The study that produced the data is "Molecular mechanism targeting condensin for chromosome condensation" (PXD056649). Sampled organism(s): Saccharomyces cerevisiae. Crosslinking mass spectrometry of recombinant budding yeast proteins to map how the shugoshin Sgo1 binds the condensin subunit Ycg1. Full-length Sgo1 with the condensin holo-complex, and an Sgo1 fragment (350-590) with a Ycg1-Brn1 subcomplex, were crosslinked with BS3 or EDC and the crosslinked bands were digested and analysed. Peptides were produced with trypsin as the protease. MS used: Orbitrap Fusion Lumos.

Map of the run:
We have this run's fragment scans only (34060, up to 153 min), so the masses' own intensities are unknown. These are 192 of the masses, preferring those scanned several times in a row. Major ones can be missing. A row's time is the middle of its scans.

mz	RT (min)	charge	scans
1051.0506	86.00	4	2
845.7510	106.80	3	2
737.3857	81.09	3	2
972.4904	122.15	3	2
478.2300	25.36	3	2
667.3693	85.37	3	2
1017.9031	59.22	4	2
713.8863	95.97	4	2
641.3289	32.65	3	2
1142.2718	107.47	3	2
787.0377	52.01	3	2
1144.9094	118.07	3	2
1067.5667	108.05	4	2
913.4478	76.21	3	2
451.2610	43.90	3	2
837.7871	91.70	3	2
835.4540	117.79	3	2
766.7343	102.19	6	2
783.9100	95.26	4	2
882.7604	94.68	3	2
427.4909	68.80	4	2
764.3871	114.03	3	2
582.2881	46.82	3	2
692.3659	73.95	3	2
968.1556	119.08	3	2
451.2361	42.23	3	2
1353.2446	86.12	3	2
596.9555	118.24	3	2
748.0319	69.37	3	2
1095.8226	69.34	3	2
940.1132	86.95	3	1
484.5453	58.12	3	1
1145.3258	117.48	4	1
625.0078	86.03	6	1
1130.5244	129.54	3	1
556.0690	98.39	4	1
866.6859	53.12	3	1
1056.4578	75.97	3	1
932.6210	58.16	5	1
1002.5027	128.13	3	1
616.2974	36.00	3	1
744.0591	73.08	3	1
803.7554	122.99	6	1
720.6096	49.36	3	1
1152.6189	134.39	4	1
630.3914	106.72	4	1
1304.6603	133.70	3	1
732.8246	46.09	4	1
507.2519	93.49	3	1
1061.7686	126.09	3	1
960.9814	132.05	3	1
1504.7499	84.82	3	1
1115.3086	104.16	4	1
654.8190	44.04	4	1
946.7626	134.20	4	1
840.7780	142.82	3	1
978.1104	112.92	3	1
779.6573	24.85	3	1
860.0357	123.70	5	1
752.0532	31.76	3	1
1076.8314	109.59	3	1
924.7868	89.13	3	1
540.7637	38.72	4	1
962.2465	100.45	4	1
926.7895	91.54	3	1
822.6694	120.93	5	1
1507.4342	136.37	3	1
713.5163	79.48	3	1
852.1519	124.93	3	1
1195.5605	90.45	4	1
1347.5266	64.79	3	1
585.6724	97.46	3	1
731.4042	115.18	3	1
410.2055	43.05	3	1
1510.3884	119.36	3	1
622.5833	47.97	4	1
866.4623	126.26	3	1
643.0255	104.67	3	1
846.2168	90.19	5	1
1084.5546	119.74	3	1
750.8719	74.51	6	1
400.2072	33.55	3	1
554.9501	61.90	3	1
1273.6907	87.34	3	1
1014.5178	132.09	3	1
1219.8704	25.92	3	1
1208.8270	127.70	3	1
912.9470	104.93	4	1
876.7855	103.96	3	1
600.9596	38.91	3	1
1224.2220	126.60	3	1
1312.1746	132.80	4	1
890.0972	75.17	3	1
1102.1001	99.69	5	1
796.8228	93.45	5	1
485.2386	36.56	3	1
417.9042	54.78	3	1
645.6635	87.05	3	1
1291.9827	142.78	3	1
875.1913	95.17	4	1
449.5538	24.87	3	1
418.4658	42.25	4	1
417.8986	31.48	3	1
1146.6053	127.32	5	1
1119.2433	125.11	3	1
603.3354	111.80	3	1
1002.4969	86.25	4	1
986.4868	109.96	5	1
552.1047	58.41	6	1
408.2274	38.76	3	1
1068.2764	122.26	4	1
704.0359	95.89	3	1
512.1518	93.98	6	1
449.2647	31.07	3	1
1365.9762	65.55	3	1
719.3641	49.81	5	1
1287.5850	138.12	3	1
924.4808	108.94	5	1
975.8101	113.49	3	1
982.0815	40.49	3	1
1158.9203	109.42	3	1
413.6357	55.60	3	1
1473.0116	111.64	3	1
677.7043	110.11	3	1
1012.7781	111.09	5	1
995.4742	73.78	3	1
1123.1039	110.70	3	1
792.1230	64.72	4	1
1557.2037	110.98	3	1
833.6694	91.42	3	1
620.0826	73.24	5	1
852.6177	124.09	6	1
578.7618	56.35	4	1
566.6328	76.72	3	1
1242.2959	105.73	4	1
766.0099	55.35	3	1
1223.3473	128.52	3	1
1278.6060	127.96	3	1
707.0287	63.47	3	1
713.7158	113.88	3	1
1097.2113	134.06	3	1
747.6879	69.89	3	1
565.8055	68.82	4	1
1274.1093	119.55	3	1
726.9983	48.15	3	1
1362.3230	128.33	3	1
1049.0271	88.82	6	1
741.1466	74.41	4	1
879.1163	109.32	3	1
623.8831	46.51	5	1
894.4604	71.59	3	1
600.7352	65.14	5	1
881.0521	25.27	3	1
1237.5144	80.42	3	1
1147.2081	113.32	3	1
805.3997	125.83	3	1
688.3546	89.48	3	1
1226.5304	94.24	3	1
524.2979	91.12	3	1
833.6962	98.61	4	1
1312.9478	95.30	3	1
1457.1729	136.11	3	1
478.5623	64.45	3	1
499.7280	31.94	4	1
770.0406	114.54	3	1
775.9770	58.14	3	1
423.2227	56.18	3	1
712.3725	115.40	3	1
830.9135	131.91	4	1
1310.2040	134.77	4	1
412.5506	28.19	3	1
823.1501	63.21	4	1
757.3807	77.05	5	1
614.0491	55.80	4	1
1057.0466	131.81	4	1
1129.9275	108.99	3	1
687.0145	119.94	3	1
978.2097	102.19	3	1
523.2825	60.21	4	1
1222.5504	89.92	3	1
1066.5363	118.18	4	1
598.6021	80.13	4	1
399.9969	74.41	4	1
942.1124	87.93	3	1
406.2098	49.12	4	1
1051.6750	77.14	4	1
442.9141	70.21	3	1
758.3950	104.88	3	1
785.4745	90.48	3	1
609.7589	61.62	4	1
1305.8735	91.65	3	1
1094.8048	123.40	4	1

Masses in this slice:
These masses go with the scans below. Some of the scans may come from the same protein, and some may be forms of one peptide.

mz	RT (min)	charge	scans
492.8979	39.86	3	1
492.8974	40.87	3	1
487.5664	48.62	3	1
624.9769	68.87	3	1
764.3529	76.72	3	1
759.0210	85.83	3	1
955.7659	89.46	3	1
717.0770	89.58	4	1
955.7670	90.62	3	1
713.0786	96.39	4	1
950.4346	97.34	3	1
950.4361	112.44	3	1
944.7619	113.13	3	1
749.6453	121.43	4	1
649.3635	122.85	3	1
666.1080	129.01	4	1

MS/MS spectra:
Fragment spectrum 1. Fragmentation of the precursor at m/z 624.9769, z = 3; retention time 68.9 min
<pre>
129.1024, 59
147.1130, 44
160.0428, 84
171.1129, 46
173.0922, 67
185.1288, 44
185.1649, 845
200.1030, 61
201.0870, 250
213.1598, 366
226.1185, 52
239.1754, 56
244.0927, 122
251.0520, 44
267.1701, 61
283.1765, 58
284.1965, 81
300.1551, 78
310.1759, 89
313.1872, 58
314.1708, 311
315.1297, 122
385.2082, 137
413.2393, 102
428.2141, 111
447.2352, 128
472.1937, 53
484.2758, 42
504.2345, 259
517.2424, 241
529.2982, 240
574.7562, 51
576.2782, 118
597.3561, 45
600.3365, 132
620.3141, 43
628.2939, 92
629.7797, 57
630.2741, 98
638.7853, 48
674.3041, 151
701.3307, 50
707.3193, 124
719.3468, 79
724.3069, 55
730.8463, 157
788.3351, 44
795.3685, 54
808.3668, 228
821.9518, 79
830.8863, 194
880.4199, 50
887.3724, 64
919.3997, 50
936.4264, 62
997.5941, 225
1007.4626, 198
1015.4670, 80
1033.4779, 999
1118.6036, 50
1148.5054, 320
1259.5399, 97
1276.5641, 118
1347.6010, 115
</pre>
Rank 1: IVAELAQDPQTMEHYK
Probability correct: 0.99
Protein: Condensin complex subunit 1 (YCS4, Q06156)
Fragment annotation: 147.1130 is y1; 310.1759 is y2; 447.2352 is y3; 576.2782 is y4; 707.3193 is y5; 808.3668 is y6; 936.4264 is y7; 1033.4779 is y8; 517.2424 is y8 2+; 1148.5054 is y9; 574.7562 is y9 2+; 1276.5641 is y10; 638.7853 is y10 2+; 1347.6010 is y11; 674.3041 is y11 2+; 730.8463 is y12 2+; 795.3685 is y13 2+; 830.8863 is y14 2+; 880.4199 is y15 2+; 213.1598 is b2; 284.1965 is b3; 413.2393 is b4; 597.3561 is b6; 129.1024 is y1-H2O; 919.3997 is y7-NH3; 1015.4670 is y8-H2O; 1259.5399 is y10-NH3; 629.7797 is y10-H2O 2+; 630.2741 is y10-NH3 2+; 185.1649 is a2; 171.1129 is internal VA; 173.0922 is internal AE-CO; 185.1288 is internal LA; 200.1030 is internal AQ; 201.0870 is internal AE; 226.1185 is internal PQ; 244.0927 is internal QD; 300.1551 is internal VAE; 313.1872 is internal LAQ; 314.1708 is internal AEL; 315.1297 is internal AQD; 385.2082 is internal AELA; 428.2141 is internal LAQD; 724.3069 is internal PQTMEH

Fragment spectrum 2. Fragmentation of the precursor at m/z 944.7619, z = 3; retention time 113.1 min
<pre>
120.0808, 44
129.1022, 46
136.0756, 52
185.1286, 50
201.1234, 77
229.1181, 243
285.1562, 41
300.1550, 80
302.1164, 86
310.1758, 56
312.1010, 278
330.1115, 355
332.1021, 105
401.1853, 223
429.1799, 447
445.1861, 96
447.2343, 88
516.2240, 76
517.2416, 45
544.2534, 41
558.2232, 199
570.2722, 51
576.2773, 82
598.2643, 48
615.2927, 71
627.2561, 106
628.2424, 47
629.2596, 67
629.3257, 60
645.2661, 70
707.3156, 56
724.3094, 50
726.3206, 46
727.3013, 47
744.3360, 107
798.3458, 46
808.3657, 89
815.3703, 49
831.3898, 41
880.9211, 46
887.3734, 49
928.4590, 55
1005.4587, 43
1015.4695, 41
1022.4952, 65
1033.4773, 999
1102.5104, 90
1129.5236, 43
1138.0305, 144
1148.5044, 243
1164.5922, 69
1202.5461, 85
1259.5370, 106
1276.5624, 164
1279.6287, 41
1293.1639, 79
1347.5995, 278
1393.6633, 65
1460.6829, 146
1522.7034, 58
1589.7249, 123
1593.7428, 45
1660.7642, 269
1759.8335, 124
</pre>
Relative to scan 1, the neutral mass is about 959.35 Da heavier. Recurring here: that scan's y4, y5, y6, y8, y8 2+, y9, y10 and y11.
Rank 1: C[Pyro-carbamidomethyl]SVVEAC[Carbamidomethyl]GNIVAELAQDPQTMEHYK
Probability correct: 0.70
Protein: Condensin complex subunit 1 (YCS4, Q06156), if the peptide is right
Fragment annotation: 310.1758 is y2; 447.2343 is y3; 576.2773 is y4; 707.3156 is y5; 808.3657 is y6; 1033.4773 is y8; 517.2416 is y8 2+; 1148.5044 is y9; 1276.5624 is y10; 1347.5995 is y11; 1460.6829 is y12; 1589.7249 is y13; 1660.7642 is y14; 1759.8335 is y15; 1022.4952 is y18 2+; 1102.5104 is y19 2+; 1138.0305 is y20 2+; 1202.5461 is y21 2+; 330.1115 is b3; 429.1799 is b4; 558.2232 is b5; 629.2596 is b6; 129.1022 is y1-H2O; 1015.4695 is y8-H2O; 1259.5370 is y10-NH3; 1129.5236 is y20-NH3 2+; 312.1010 is b3-H2O; 302.1164 is a3; 401.1853 is a4; 185.1286 is internal LA; 201.1234 is internal VE-CO; 229.1181 is internal VE; 285.1562 is internal GNI; 300.1550 is internal VEA; 332.1021 is internal C[Carbamidomethyl]GN; 445.1861 is internal C[Carbamidomethyl]GNI; 724.3094 is internal PQTMEH; 136.0756 is imm Y

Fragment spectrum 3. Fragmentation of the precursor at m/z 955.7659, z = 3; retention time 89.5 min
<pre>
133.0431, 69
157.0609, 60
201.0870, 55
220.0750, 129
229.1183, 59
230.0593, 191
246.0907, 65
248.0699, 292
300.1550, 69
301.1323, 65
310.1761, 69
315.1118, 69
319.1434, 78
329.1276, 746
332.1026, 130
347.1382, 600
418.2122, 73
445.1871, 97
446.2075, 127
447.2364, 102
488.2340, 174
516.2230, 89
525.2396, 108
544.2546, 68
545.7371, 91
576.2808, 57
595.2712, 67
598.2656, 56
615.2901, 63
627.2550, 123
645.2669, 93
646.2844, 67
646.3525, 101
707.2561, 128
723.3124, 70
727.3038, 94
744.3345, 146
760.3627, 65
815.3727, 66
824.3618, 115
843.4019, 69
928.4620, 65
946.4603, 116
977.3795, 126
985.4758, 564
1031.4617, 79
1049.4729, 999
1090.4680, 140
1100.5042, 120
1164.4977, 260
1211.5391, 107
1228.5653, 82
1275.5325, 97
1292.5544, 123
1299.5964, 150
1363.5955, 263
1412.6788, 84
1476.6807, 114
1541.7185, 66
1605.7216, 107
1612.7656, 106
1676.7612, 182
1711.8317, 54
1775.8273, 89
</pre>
Against scan 1, this peptide measures about 992.37 Da heavier. Recurring here: scan 1's y2, y3 and y4.
Rank 1: C[Carbamidomethyl]SVVEAC[Carbamidomethyl]GNIVAELAQDPQTM[Oxidation]EHYK
Probability correct: 0.99
Protein: Condensin complex subunit 1 (YCS4, Q06156)
Fragment annotation: 310.1761 is y2; 447.2364 is y3; 576.2808 is y4; 723.3124 is y5; 824.3618 is y6; 1049.4729 is y8; 525.2396 is y8 2+; 1164.4977 is y9; 1292.5544 is y10; 1363.5955 is y11; 1476.6807 is y12; 1605.7216 is y13; 1676.7612 is y14; 1775.8273 is y15; 248.0699 is b2; 347.1382 is b3; 446.2075 is b4; 646.2844 is b6; 977.3795 is b9; 1090.4680 is b10; 760.3627 is y6-CH4SO; 985.4758 is y8-CH4SO; 1031.4617 is y8-H2O; 1100.5042 is y9-CH4SO; 1228.5653 is y10-CH4SO; 1275.5325 is y10-NH3; 1299.5964 is y11-CH4SO; 1412.6788 is y12-CH4SO; 1541.7185 is y13-CH4SO; 1612.7656 is y14-CH4SO; 1711.8317 is y15-CH4SO; 230.0593 is b2-H2O; 329.1276 is b3-H2O; 133.0431 is a1; 220.0750 is a2; 319.1434 is a3; 418.2122 is a4; 201.0870 is internal EA; 229.1183 is internal VE; 300.1550 is internal VEA; 301.1323 is internal HY; 332.1026 is internal C[Carbamidomethyl]GN; 445.1871 is internal C[Carbamidomethyl]GNI

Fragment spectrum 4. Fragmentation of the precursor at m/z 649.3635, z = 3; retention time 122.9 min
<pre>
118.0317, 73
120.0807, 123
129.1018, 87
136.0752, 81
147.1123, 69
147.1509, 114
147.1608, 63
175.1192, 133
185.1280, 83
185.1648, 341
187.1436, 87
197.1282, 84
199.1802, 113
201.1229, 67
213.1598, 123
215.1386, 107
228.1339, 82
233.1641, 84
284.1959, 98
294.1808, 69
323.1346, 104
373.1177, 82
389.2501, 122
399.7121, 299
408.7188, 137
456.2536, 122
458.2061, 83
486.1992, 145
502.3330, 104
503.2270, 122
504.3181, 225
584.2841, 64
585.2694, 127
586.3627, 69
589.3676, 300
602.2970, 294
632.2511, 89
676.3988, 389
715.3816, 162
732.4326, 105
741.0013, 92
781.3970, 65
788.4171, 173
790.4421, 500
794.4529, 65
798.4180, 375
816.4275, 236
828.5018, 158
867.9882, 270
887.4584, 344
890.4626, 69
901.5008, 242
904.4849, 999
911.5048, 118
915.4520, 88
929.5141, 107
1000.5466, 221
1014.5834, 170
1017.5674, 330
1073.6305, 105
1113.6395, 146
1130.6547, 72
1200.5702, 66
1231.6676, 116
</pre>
Rank 1: QM[Oxidation]NLVITLLNNSSITLR
Probability correct: 0.99
Protein: Condensin complex subunit 1 (YCS4, Q06156)
Fragment annotation: 175.1192 is y1; 389.2501 is y3; 502.3330 is y4; 589.3676 is y5; 676.3988 is y6; 790.4421 is y7; 904.4849 is y8; 1017.5674 is y9; 1130.6547 is y10; 503.2270 is b4; 602.2970 is b5; 715.3816 is b6; 816.4275 is b7; 929.5141 is b8; 887.4584 is y8-NH3; 1000.5466 is y9-NH3; 373.1177 is b3-NH3; 486.1992 is b4-NH3; 584.2841 is b5-H2O; 585.2694 is b5-NH3; 798.4180 is b7-H2O; 911.5048 is b8-H2O; 185.1648 is internal LV-CO; 187.1436 is internal IT-CO; 197.1282 is internal IT-H2O; 201.1229 is internal SI; 213.1598 is internal LV; 215.1386 is internal IT; 228.1339 is internal NL

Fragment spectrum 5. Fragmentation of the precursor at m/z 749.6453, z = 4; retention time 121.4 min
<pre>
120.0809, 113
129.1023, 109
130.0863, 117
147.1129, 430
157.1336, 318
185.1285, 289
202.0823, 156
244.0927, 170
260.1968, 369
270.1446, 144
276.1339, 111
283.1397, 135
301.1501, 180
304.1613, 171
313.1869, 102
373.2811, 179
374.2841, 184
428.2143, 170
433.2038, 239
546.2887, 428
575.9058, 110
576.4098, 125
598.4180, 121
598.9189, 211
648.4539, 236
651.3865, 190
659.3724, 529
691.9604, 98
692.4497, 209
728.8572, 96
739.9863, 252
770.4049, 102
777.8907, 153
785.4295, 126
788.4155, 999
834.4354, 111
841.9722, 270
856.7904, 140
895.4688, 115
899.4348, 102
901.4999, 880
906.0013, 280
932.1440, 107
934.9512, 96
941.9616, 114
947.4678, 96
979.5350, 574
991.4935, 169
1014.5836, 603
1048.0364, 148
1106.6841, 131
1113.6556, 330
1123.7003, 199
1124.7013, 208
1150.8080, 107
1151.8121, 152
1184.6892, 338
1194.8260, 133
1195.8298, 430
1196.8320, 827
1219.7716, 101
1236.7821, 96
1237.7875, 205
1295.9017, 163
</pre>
Rank 1: LAQDPQTMEHYKQQIAVLIELLEER
Probability correct: 0.99
Protein: Condensin complex subunit 1 (YCS4, Q06156)
Fragment annotation: 304.1613 is y2; 433.2038 is y3; 546.2887 is y4; 659.3724 is y5; 788.4155 is y6; 901.4999 is y7; 1014.5836 is y8; 1113.6556 is y9; 1184.6892 is y10; 856.7904 is y21 3+; 185.1285 is b2; 313.1869 is b3; 428.2143 is b4; 941.9616 is b16 2+; 991.4935 is b17 2+; 1048.0364 is b18 2+; 770.4049 is y6-H2O; 157.1336 is a2; 244.0927 is internal QD

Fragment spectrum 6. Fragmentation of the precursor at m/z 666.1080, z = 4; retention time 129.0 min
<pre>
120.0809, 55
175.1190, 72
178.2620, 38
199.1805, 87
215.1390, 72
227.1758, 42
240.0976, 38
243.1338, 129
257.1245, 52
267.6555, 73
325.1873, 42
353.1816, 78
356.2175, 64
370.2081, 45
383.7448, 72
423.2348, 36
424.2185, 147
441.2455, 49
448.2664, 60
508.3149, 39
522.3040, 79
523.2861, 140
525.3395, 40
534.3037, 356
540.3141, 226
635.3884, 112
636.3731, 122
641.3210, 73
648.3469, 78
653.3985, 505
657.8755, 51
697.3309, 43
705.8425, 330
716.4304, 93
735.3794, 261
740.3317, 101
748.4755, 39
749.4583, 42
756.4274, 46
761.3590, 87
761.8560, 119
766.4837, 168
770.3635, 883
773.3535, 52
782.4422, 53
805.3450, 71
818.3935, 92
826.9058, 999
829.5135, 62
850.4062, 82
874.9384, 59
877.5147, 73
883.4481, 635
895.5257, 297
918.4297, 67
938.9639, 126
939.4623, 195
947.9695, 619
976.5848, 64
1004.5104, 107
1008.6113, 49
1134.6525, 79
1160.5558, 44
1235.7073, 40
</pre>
Rank 1: QQIAVLIELLEERFQDSNPYVR isolated at M+1
Probability correct: 0.99
Protein: Condensin complex subunit 1 (YCS4, Q06156)
Fragment annotation: 175.1190 is y1; 534.3037 is y4; 267.6555 is y4 2+; 648.3469 is y5; 735.3794 is y6; 850.4062 is y7; 641.3210 is y10 2+; 705.8425 is y11 2+; 770.3635 is y12 2+; 826.9058 is y13 2+; 883.4481 is y14 2+; 947.9695 is y15 2+; 1004.5104 is y16 2+; 257.1245 is b2; 370.2081 is b3; 441.2455 is b4; 540.3141 is b5; 653.3985 is b6; 766.4837 is b7; 895.5257 is b8; 1008.6113 is b9; 697.3309 is y11-NH3 2+; 761.3590 is y12-H2O 2+; 761.8560 is y12-NH3 2+; 818.3935 is y13-NH3 2+; 874.9384 is y14-NH3 2+; 938.9639 is y15-H2O 2+; 939.4623 is y15-NH3 2+; 240.0976 is b2-NH3; 353.1816 is b3-NH3; 423.2348 is b4-H2O; 424.2185 is b4-NH3; 522.3040 is b5-H2O; 523.2861 is b5-NH3; 635.3884 is b6-H2O; 636.3731 is b6-NH3; 748.4755 is b7-H2O; 749.4583 is b7-NH3; 877.5147 is b8-H2O; 199.1805 is internal LI-CO; 215.1390 is internal IE-CO; 227.1758 is internal LI; 243.1338 is internal IE; 356.2175 is internal LIE; 120.0809 is imm F

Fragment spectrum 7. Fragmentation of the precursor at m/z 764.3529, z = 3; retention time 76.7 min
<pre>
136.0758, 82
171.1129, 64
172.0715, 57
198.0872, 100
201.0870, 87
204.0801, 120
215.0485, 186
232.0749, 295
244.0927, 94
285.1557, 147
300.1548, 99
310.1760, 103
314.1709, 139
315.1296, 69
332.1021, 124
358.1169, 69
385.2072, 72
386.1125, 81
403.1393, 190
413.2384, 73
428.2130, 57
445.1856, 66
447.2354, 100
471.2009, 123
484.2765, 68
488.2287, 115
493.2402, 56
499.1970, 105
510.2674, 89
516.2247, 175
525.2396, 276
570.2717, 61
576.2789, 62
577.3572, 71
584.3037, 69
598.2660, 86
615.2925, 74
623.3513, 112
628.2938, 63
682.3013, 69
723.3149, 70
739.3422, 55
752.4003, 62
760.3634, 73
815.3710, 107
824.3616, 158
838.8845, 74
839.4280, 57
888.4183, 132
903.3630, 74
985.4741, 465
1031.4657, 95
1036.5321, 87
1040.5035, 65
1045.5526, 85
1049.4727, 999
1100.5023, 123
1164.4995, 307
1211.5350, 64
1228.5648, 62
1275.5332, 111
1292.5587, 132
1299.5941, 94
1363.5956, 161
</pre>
Against scan 3, the neutral mass is about 574.24 Da lighter. The peaks in common include that scan's y4, y5, y6, y8, y8 2+, y9, y10 and y11. Moved by the same mass: that scan's b9 to 403.1393 (b4 here), b10 to 516.2247 (b5 here).
Rank 1: AC[Carbamidomethyl]GNIVAELAQDPQTM[Oxidation]EHYK
Probability correct: 0.99
Protein: Condensin complex subunit 1 (YCS4, Q06156)
Fragment annotation: 310.1760 is y2; 447.2354 is y3; 576.2789 is y4; 723.3149 is y5; 824.3616 is y6; 1049.4727 is y8; 525.2396 is y8 2+; 1164.4995 is y9; 1292.5587 is y10; 1363.5956 is y11; 682.3013 is y11 2+; 838.8845 is y14 2+; 888.4183 is y15 2+; 232.0749 is b2; 403.1393 is b4; 516.2247 is b5; 615.2925 is b6; 815.3710 is b8; 760.3634 is y6-CH4SO; 985.4741 is y8-CH4SO; 1031.4657 is y8-H2O; 493.2402 is y8-CH4SO 2+; 1100.5023 is y9-CH4SO; 1228.5648 is y10-CH4SO; 1275.5332 is y10-NH3; 1299.5941 is y11-CH4SO; 386.1125 is b4-NH3; 499.1970 is b5-NH3; 598.2660 is b6-NH3; 204.0801 is a2; 488.2287 is a5; 171.1129 is internal VA; 172.0715 is internal GN; 201.0870 is internal AE; 244.0927 is internal QD; 285.1557 is internal GNI; 300.1548 is internal VAE; 314.1709 is internal AEL; 315.1296 is internal AQD; 332.1021 is internal C[Carbamidomethyl]GN; 385.2072 is internal AELA; 413.2384 is internal IVAE; 428.2130 is internal LAQD; 445.1856 is internal C[Carbamidomethyl]GNI; 136.0758 is imm Y

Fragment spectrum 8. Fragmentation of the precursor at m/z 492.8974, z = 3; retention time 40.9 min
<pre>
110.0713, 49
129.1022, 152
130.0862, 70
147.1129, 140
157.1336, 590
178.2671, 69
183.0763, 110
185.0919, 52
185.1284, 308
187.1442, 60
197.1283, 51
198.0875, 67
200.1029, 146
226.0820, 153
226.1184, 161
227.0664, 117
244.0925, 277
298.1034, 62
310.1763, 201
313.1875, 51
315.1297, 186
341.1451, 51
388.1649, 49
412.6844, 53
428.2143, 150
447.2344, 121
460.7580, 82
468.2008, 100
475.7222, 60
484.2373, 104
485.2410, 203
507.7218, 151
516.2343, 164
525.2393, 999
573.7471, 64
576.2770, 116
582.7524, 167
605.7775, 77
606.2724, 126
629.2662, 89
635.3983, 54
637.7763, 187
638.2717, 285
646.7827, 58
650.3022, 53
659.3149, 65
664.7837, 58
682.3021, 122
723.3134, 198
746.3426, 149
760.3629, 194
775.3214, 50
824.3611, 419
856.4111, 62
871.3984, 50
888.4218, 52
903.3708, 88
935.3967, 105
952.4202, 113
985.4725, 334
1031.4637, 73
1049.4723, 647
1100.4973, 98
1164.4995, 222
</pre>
Against scan 7, this peptide measures about 814.37 Da lighter. Shared peaks include scan 7's y3, y4, y5, y6, y8, y8 2+, y9 and y11 2+.
Rank 1: LAQDPQTM[Oxidation]EHYK
Probability correct: 0.99
Protein: Condensin complex subunit 1 (YCS4, Q06156)
Fragment annotation: 147.1129 is y1; 310.1763 is y2; 447.2344 is y3; 576.2770 is y4; 723.3134 is y5; 824.3611 is y6; 412.6844 is y6 2+; 952.4202 is y7; 1049.4723 is y8; 525.2393 is y8 2+; 1164.4995 is y9; 582.7524 is y9 2+; 646.7827 is y10 2+; 682.3021 is y11 2+; 185.1284 is b2; 313.1875 is b3; 428.2143 is b4; 129.1022 is y1-H2O; 130.0862 is y1-NH3; 659.3149 is y5-CH4SO; 760.3629 is y6-CH4SO; 888.4218 is y7-CH4SO; 935.3967 is y7-NH3; 468.2008 is y7-NH3 2+; 985.4725 is y8-CH4SO; 1031.4637 is y8-H2O; 516.2343 is y8-H2O 2+; 1100.4973 is y9-CH4SO; 573.7471 is y9-H2O 2+; 637.7763 is y10-H2O 2+; 638.2717 is y10-NH3 2+; 650.3022 is y11-CH4SO 2+; 157.1336 is a2; 200.1029 is internal AQ; 226.1184 is internal PQ; 244.0925 is internal QD; 315.1297 is internal AQD; 341.1451 is internal QDP; 110.0713 is imm H

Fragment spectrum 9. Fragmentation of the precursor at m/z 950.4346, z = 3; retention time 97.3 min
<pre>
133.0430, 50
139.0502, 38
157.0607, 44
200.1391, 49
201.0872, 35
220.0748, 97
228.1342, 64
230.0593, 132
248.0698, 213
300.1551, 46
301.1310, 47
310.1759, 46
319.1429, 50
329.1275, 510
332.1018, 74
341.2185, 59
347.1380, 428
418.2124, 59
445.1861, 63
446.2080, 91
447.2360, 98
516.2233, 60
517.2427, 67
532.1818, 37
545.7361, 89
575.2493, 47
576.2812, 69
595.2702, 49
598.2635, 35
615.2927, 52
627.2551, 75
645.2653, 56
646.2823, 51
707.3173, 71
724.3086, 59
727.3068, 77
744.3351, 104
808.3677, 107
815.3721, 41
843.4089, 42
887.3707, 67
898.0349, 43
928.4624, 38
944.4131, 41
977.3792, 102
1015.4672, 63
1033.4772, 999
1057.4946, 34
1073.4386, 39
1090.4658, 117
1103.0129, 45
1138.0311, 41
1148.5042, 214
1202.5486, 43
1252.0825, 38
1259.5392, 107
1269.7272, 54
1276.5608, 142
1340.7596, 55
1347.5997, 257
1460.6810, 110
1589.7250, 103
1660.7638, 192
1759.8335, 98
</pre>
Compared with scan 3, the neutral mass is about 15.99 Da lighter. Recurring here: that scan's b3, b4, b6, b9, b10, y2, y3 and y4. Shifted by that mass, divided by the ion's charge: that scan's y5 to 707.3173, y6 to 808.3677, y8 to 1033.4772, y8 2+ to 517.2427, y9 to 1148.5042.
Rank 1: C[Carbamidomethyl]SVVEAC[Carbamidomethyl]GNIVAELAQDPQTMEHYK
Probability correct: 0.99
Protein: Condensin complex subunit 1 (YCS4, Q06156)
Fragment annotation: 310.1759 is y2; 447.2360 is y3; 576.2812 is y4; 707.3173 is y5; 808.3677 is y6; 1033.4772 is y8; 517.2427 is y8 2+; 1148.5042 is y9; 1276.5608 is y10; 1347.5997 is y11; 1460.6810 is y12; 1589.7250 is y13; 1660.7638 is y14; 1759.8335 is y15; 1138.0311 is y20 2+; 1202.5486 is y21 2+; 1252.0825 is y22 2+; 248.0698 is b2; 347.1380 is b3; 446.2080 is b4; 575.2493 is b5; 646.2823 is b6; 977.3792 is b9; 1090.4658 is b10; 1015.4672 is y8-H2O; 1259.5392 is y10-NH3; 230.0593 is b2-H2O; 329.1275 is b3-H2O; 1073.4386 is b10-NH3; 133.0430 is a1; 220.0748 is a2; 319.1429 is a3; 418.2124 is a4; 200.1391 is internal NI-CO; 201.0872 is internal EA; 228.1342 is internal NI; 300.1551 is internal VEA; 301.1310 is internal HY; 332.1018 is internal C[Carbamidomethyl]GN; 445.1861 is internal C[Carbamidomethyl]GNI; 724.3086 is internal PQTMEH

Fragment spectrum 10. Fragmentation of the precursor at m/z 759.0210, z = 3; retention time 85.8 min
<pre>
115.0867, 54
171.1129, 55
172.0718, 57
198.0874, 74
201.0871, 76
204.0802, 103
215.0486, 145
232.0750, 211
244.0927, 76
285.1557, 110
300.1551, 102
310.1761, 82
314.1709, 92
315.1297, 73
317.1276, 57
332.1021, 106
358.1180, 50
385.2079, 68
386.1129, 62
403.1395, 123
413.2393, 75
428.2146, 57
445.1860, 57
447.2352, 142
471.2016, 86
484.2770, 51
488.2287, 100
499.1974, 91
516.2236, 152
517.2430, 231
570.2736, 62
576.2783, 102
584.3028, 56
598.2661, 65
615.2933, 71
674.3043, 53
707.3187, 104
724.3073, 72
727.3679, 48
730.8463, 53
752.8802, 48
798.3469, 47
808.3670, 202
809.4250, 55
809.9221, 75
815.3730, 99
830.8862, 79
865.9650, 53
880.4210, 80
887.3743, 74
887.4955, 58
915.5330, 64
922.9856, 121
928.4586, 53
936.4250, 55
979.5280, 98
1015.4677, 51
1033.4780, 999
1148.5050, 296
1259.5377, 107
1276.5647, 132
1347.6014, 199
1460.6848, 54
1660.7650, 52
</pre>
Relative to scan 7, the neutral mass is about 16.00 Da lighter. The peaks in common include scan 7's b2, b4, b5, b6, b8, y2, y3 and y4. Shifted by that mass, divided by the ion's charge: scan 7's y5 to 707.3187, y6 to 808.3670, y8 to 1033.4780, y8 2+ to 517.2430, y9 to 1148.5050.
Rank 1: AC[Carbamidomethyl]GNIVAELAQDPQTMEHYK
Probability correct: 0.99
Protein: Condensin complex subunit 1 (YCS4, Q06156)
Fragment annotation: 310.1761 is y2; 447.2352 is y3; 576.2783 is y4; 707.3187 is y5; 808.3670 is y6; 936.4250 is y7; 1033.4780 is y8; 517.2430 is y8 2+; 1148.5050 is y9; 1276.5647 is y10; 1347.6014 is y11; 674.3043 is y11 2+; 1460.6848 is y12; 730.8463 is y12 2+; 1660.7650 is y14; 830.8862 is y14 2+; 880.4210 is y15 2+; 232.0750 is b2; 403.1395 is b4; 516.2236 is b5; 615.2933 is b6; 815.3730 is b8; 928.4586 is b9; 1015.4677 is y8-H2O; 1259.5377 is y10-NH3; 386.1129 is b4-NH3; 499.1974 is b5-NH3; 598.2661 is b6-NH3; 798.3469 is b8-NH3; 204.0802 is a2; 488.2287 is a5; 171.1129 is internal VA; 172.0718 is internal GN; 201.0871 is internal AE; 244.0927 is internal QD; 285.1557 is internal GNI; 300.1551 is internal VAE; 314.1709 is internal AEL; 315.1297 is internal AQD; 332.1021 is internal C[Carbamidomethyl]GN; 385.2079 is internal AELA; 413.2393 is internal IVAE; 428.2146 is internal LAQD; 445.1860 is internal C[Carbamidomethyl]GNI; 724.3073 is internal PQTMEH

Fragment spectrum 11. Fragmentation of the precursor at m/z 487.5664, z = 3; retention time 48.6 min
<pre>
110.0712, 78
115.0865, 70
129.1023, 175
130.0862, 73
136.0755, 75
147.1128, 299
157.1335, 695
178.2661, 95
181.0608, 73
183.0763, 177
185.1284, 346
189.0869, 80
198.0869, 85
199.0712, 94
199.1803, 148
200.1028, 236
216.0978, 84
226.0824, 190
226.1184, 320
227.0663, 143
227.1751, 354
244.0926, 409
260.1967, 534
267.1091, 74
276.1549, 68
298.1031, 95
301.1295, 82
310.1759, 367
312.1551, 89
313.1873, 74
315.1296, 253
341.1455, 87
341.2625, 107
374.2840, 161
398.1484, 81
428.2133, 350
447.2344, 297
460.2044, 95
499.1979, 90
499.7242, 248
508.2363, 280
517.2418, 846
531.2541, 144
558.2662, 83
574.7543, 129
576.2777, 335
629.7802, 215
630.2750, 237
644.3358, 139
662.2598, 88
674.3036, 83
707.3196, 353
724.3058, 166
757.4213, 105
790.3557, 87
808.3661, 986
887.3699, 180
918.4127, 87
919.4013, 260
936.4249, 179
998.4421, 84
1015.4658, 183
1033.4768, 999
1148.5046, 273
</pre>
Relative to scan 8, this peptide measures about 15.99 Da lighter. The peaks in common include that scan's b2, b3, b4, y1, y2, y3 and y4. Moved by the same mass, divided by the ion's charge: that scan's y5 to 707.3196, y6 to 808.3661, y7 to 936.4249, y8 to 1033.4768, y8 2+ to 517.2418.
Rank 1: LAQDPQTMEHYK
Probability correct: 0.99
Protein: Condensin complex subunit 1 (YCS4, Q06156)
Fragment annotation: 147.1128 is y1; 310.1759 is y2; 447.2344 is y3; 576.2777 is y4; 707.3196 is y5; 808.3661 is y6; 936.4249 is y7; 1033.4768 is y8; 517.2418 is y8 2+; 1148.5046 is y9; 574.7543 is y9 2+; 674.3036 is y11 2+; 185.1284 is b2; 313.1873 is b3; 428.2133 is b4; 129.1023 is y1-H2O; 130.0862 is y1-NH3; 558.2662 is y4-H2O; 790.3557 is y6-H2O; 918.4127 is y7-H2O; 919.4013 is y7-NH3; 460.2044 is y7-NH3 2+; 1015.4658 is y8-H2O; 629.7802 is y10-H2O 2+; 630.2750 is y10-NH3 2+; 508.2363 is b5-NH3; 157.1335 is a2; 200.1028 is internal AQ; 216.0978 is internal QD-CO; 226.1184 is internal PQ; 244.0926 is internal QD; 267.1091 is internal EH; 301.1295 is internal HY; 315.1296 is internal AQD; 341.1455 is internal QDP; 398.1484 is internal MEH; 499.1979 is internal TMEH; 724.3058 is internal PQTMEH; 110.0712 is imm H; 136.0755 is imm Y

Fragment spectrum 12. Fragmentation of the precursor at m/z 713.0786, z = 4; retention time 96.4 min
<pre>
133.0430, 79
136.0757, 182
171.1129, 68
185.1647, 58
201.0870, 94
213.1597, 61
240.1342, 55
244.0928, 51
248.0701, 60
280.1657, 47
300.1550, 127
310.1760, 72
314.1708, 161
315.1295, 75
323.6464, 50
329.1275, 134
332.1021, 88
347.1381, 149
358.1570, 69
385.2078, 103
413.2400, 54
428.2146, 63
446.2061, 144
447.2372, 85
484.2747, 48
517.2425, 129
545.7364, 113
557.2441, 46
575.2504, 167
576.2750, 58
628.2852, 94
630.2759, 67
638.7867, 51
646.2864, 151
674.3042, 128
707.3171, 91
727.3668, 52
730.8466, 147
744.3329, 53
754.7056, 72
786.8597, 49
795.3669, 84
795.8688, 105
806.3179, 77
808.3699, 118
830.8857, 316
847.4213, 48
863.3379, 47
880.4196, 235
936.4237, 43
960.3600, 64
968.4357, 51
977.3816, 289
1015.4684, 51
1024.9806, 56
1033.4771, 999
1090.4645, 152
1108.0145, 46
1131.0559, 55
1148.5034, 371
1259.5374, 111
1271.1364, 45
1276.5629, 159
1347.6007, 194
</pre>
The same neutral mass as scan 9, in a different charge state. Recurring here: scan 9's y4, y5, y6, y8, y8 2+, y9, y10 and y11.
Rank 1: C[Carbamidomethyl]SVVEAC[Carbamidomethyl]GNIVAELAQDPQTMEHYK
Probability correct: 0.99
Protein: Condensin complex subunit 1 (YCS4, Q06156)
Fragment annotation: 310.1760 is y2; 447.2372 is y3; 576.2750 is y4; 707.3171 is y5; 808.3699 is y6; 936.4237 is y7; 1033.4771 is y8; 517.2425 is y8 2+; 1148.5034 is y9; 1276.5629 is y10; 638.7867 is y10 2+; 1347.6007 is y11; 674.3042 is y11 2+; 730.8466 is y12 2+; 795.3669 is y13 2+; 830.8857 is y14 2+; 880.4196 is y15 2+; 248.0701 is b2; 347.1381 is b3; 446.2061 is b4; 575.2504 is b5; 646.2864 is b6; 806.3179 is b7; 863.3379 is b8; 977.3816 is b9; 1090.4645 is b10; 1015.4684 is y8-H2O; 1259.5374 is y10-NH3; 630.2759 is y10-NH3 2+; 786.8597 is y13-NH3 2+; 329.1275 is b3-H2O; 557.2441 is b5-H2O; 960.3600 is b9-NH3; 133.0430 is a1; 171.1129 is internal VA; 185.1647 is internal IV-CO; 201.0870 is internal EA; 213.1597 is internal IV; 244.0928 is internal QD; 300.1550 is internal VEA; 314.1708 is internal AEL; 315.1295 is internal AQD; 332.1021 is internal C[Carbamidomethyl]GN; 385.2078 is internal AELA; 413.2400 is internal IVAE; 428.2146 is internal LAQD; 136.0757 is imm Y; 795.8688 is y13 2+ M+1

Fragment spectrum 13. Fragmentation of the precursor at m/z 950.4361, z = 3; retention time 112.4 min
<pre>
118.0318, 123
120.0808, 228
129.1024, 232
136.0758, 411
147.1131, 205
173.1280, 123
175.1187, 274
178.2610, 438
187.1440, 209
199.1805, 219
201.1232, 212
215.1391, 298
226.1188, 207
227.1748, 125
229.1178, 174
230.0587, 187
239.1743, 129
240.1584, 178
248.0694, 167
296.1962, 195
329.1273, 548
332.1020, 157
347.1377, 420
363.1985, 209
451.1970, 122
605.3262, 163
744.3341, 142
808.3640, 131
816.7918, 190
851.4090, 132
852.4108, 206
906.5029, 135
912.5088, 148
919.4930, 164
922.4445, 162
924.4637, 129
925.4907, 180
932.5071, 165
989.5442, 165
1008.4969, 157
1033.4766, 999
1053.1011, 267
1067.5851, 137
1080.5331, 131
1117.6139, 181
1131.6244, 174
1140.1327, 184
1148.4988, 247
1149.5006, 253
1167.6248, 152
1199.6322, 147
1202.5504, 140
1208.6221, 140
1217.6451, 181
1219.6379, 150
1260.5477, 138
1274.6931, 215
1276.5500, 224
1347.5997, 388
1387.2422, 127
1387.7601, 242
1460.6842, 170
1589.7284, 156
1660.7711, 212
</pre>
The same neutral mass as scan 12, at another charge, but 16 min later. Recurring here: that scan's b2, b3, y6, y8, y9, y10 and y11.
Rank 1: C[Carbamidomethyl]SVVEAC[Carbamidomethyl]GNIVAELAQDPQTMEHYK
Probability correct: 0.99
Protein: Condensin complex subunit 1 (YCS4, Q06156)
Fragment annotation: 147.1131 is y1; 808.3640 is y6; 1033.4766 is y8; 1148.4988 is y9; 1276.5500 is y10; 1347.5997 is y11; 1460.6842 is y12; 1589.7284 is y13; 1660.7711 is y14; 1202.5504 is y21 2+; 248.0694 is b2; 347.1377 is b3; 129.1024 is y1-H2O; 230.0587 is b2-H2O; 329.1273 is b3-H2O; 332.1020 is internal C[Carbamidomethyl]GN; 136.0758 is imm Y; 1149.5006 is y9 M+1

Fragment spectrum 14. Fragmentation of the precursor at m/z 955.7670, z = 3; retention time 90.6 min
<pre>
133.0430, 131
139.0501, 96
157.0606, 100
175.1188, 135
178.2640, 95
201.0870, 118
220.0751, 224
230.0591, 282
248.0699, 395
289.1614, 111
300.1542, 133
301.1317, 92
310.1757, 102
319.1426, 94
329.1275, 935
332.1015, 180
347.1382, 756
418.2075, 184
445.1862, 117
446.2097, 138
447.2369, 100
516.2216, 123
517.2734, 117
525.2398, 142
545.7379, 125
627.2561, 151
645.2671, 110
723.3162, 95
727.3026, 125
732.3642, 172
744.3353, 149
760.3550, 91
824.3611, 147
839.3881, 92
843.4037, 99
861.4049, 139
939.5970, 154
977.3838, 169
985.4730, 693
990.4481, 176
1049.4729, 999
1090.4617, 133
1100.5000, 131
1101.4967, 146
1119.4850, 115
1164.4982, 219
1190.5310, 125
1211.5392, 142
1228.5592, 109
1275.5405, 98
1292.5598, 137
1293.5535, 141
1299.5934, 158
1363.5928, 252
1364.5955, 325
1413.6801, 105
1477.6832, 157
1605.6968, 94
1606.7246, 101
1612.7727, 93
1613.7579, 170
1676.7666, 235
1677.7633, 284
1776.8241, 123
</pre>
The same precursor as scan 3. Shared peaks include that scan's y5, y6, y8, y8 2+, y9, y10, y11 and y14.
Rank 1: C[Carbamidomethyl]SVVEAC[Carbamidomethyl]GNIVAELAQDPQTM[Oxidation]EHYK
Probability correct: 0.99
Protein: Condensin complex subunit 1 (YCS4, Q06156)
Fragment annotation: 310.1757 is y2; 447.2369 is y3; 723.3162 is y5; 824.3611 is y6; 1049.4729 is y8; 525.2398 is y8 2+; 1164.4982 is y9; 1292.5598 is y10; 1363.5928 is y11; 1676.7666 is y14; 248.0699 is b2; 347.1382 is b3; 446.2097 is b4; 977.3838 is b9; 1090.4617 is b10; 985.4730 is y8-CH4SO; 1100.5000 is y9-CH4SO; 1228.5592 is y10-CH4SO; 1275.5405 is y10-NH3; 1299.5934 is y11-CH4SO; 1101.4967 is y19-H2O 2+; 230.0591 is b2-H2O; 329.1275 is b3-H2O; 133.0430 is a1; 220.0751 is a2; 319.1426 is a3; 201.0870 is internal EA; 300.1542 is internal VEA; 301.1317 is internal HY; 332.1015 is internal C[Carbamidomethyl]GN; 445.1862 is internal C[Carbamidomethyl]GNI; 1293.5535 is y10 M+1; 1364.5955 is y11 M+1; 1677.7633 is y14 M+1

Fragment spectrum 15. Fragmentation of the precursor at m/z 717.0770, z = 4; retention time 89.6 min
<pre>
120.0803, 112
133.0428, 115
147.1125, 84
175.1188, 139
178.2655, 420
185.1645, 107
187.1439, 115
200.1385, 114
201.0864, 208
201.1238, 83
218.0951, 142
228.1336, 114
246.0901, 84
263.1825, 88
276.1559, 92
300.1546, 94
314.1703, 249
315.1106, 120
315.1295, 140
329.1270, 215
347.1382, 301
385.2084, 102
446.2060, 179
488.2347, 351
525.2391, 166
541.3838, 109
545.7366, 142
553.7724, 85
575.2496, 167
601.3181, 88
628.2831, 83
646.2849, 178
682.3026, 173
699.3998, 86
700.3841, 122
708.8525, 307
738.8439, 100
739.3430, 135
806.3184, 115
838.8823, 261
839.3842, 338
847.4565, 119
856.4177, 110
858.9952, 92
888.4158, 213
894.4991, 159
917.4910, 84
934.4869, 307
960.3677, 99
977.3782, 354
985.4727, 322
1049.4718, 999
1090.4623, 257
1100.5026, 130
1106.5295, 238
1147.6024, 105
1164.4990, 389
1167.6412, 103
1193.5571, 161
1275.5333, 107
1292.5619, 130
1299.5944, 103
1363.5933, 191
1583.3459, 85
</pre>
The same neutral mass as scan 14, in a different charge state. The peaks in common include scan 14's b4, b9, b10, y8, y8 2+, y9, y10 and y11.
Rank 1: C[Carbamidomethyl]SVVEAC[Carbamidomethyl]GNIVAELAQDPQTM[Oxidation]EHYK
Probability correct: 0.99
Protein: Condensin complex subunit 1 (YCS4, Q06156)
Fragment annotation: 147.1125 is y1; 1049.4718 is y8; 525.2391 is y8 2+; 1164.4990 is y9; 1292.5619 is y10; 1363.5933 is y11; 682.3026 is y11 2+; 738.8439 is y12 2+; 838.8823 is y14 2+; 888.4158 is y15 2+; 347.1382 is b3; 446.2060 is b4; 575.2496 is b5; 646.2849 is b6; 806.3184 is b7; 977.3782 is b9; 1090.4623 is b10; 985.4727 is y8-CH4SO; 1100.5026 is y9-CH4SO; 1275.5333 is y10-NH3; 1299.5944 is y11-CH4SO; 856.4177 is y15-CH4SO 2+; 329.1270 is b3-H2O; 133.0428 is a1; 200.1385 is internal NI-CO; 201.0864 is internal EA; 228.1336 is internal NI; 300.1546 is internal VEA; 314.1703 is internal AEL; 315.1295 is internal AQD; 385.2084 is internal AELA; 739.3430 is y12 2+ M+1; 839.3842 is y14 2+ M+1

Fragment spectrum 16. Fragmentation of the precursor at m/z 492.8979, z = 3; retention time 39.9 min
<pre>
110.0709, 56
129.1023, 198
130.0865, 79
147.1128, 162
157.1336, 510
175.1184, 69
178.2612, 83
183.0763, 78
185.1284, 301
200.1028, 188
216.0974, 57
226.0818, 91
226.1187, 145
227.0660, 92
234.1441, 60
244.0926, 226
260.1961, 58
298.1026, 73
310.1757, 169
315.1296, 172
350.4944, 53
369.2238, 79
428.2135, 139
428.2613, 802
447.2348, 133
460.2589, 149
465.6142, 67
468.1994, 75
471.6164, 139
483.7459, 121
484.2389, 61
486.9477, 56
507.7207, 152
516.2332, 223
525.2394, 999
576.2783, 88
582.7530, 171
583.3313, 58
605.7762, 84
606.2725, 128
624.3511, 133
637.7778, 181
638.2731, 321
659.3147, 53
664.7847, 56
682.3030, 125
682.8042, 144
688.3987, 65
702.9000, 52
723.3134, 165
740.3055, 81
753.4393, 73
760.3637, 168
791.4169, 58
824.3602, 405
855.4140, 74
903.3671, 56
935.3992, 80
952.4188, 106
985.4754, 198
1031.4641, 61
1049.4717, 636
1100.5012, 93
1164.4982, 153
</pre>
Same precursor as scan 8. Recurring here: that scan's y5, y6, y7, y8, y8 2+, y9, y9 2+ and y11 2+.
Rank 1: LAQDPQTM[Oxidation]EHYK
Probability correct: 0.99
Protein: Condensin complex subunit 1 (YCS4, Q06156)
Fragment annotation: 147.1128 is y1; 310.1757 is y2; 447.2348 is y3; 576.2783 is y4; 723.3134 is y5; 824.3602 is y6; 952.4188 is y7; 1049.4717 is y8; 525.2394 is y8 2+; 1164.4982 is y9; 582.7530 is y9 2+; 682.3030 is y11 2+; 185.1284 is b2; 428.2135 is b4; 129.1023 is y1-H2O; 130.0865 is y1-NH3; 659.3147 is y5-CH4SO; 760.3637 is y6-CH4SO; 935.3992 is y7-NH3; 468.1994 is y7-NH3 2+; 985.4754 is y8-CH4SO; 1031.4641 is y8-H2O; 516.2332 is y8-H2O 2+; 1100.5012 is y9-CH4SO; 637.7778 is y10-H2O 2+; 638.2731 is y10-NH3 2+; 157.1336 is a2; 200.1028 is internal AQ; 216.0974 is internal QD-CO; 226.1187 is internal PQ; 244.0926 is internal QD; 315.1296 is internal AQD; 740.3055 is internal PQTM[Oxidation]EH; 110.0709 is imm H; 682.8042 is y11 2+ M+1

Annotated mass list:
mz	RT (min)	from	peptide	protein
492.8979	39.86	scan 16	LAQDPQTM[Oxidation]EHYK	YCS4
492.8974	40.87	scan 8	LAQDPQTM[Oxidation]EHYK	YCS4
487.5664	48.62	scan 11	LAQDPQTMEHYK	YCS4
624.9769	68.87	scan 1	IVAELAQDPQTMEHYK	YCS4
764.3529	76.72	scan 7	AC[Carbamidomethyl]GNIVAELAQDPQTM[Oxidation]EHYK	YCS4
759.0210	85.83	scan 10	AC[Carbamidomethyl]GNIVAELAQDPQTMEHYK	YCS4
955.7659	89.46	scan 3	C[Carbamidomethyl]SVVEAC[Carbamidomethyl]GNIVAELAQDPQTM[Oxidation]EHYK	YCS4
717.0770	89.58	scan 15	C[Carbamidomethyl]SVVEAC[Carbamidomethyl]GNIVAELAQDPQTM[Oxidation]EHYK	YCS4
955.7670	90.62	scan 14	C[Carbamidomethyl]SVVEAC[Carbamidomethyl]GNIVAELAQDPQTM[Oxidation]EHYK	YCS4
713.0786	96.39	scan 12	C[Carbamidomethyl]SVVEAC[Carbamidomethyl]GNIVAELAQDPQTMEHYK	YCS4
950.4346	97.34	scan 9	C[Carbamidomethyl]SVVEAC[Carbamidomethyl]GNIVAELAQDPQTMEHYK	YCS4
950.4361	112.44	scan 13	C[Carbamidomethyl]SVVEAC[Carbamidomethyl]GNIVAELAQDPQTMEHYK	YCS4
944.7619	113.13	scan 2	C[Pyro-carbamidomethyl]SVVEAC[Carbamidomethyl]GNIVAELAQDPQTMEHYK (uncertain)	YCS4, if the peptide is right
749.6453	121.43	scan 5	LAQDPQTMEHYKQQIAVLIELLEER	YCS4
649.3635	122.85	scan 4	QM[Oxidation]NLVITLLNNSSITLR	YCS4
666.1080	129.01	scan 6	QQIAVLIELLEERFQDSNPYVR isolated at M+1	YCS4

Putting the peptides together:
- Scans 1, 3, 4, 5, 6, 7, 8, 9, 10, 11, 12, 13, 14, 15 and 16: 7 peptides of Condensin complex subunit 1 (YCS4, Q06156). These scans cover residues 312-375 of its 1176 residues. Scan 2 may belong here too.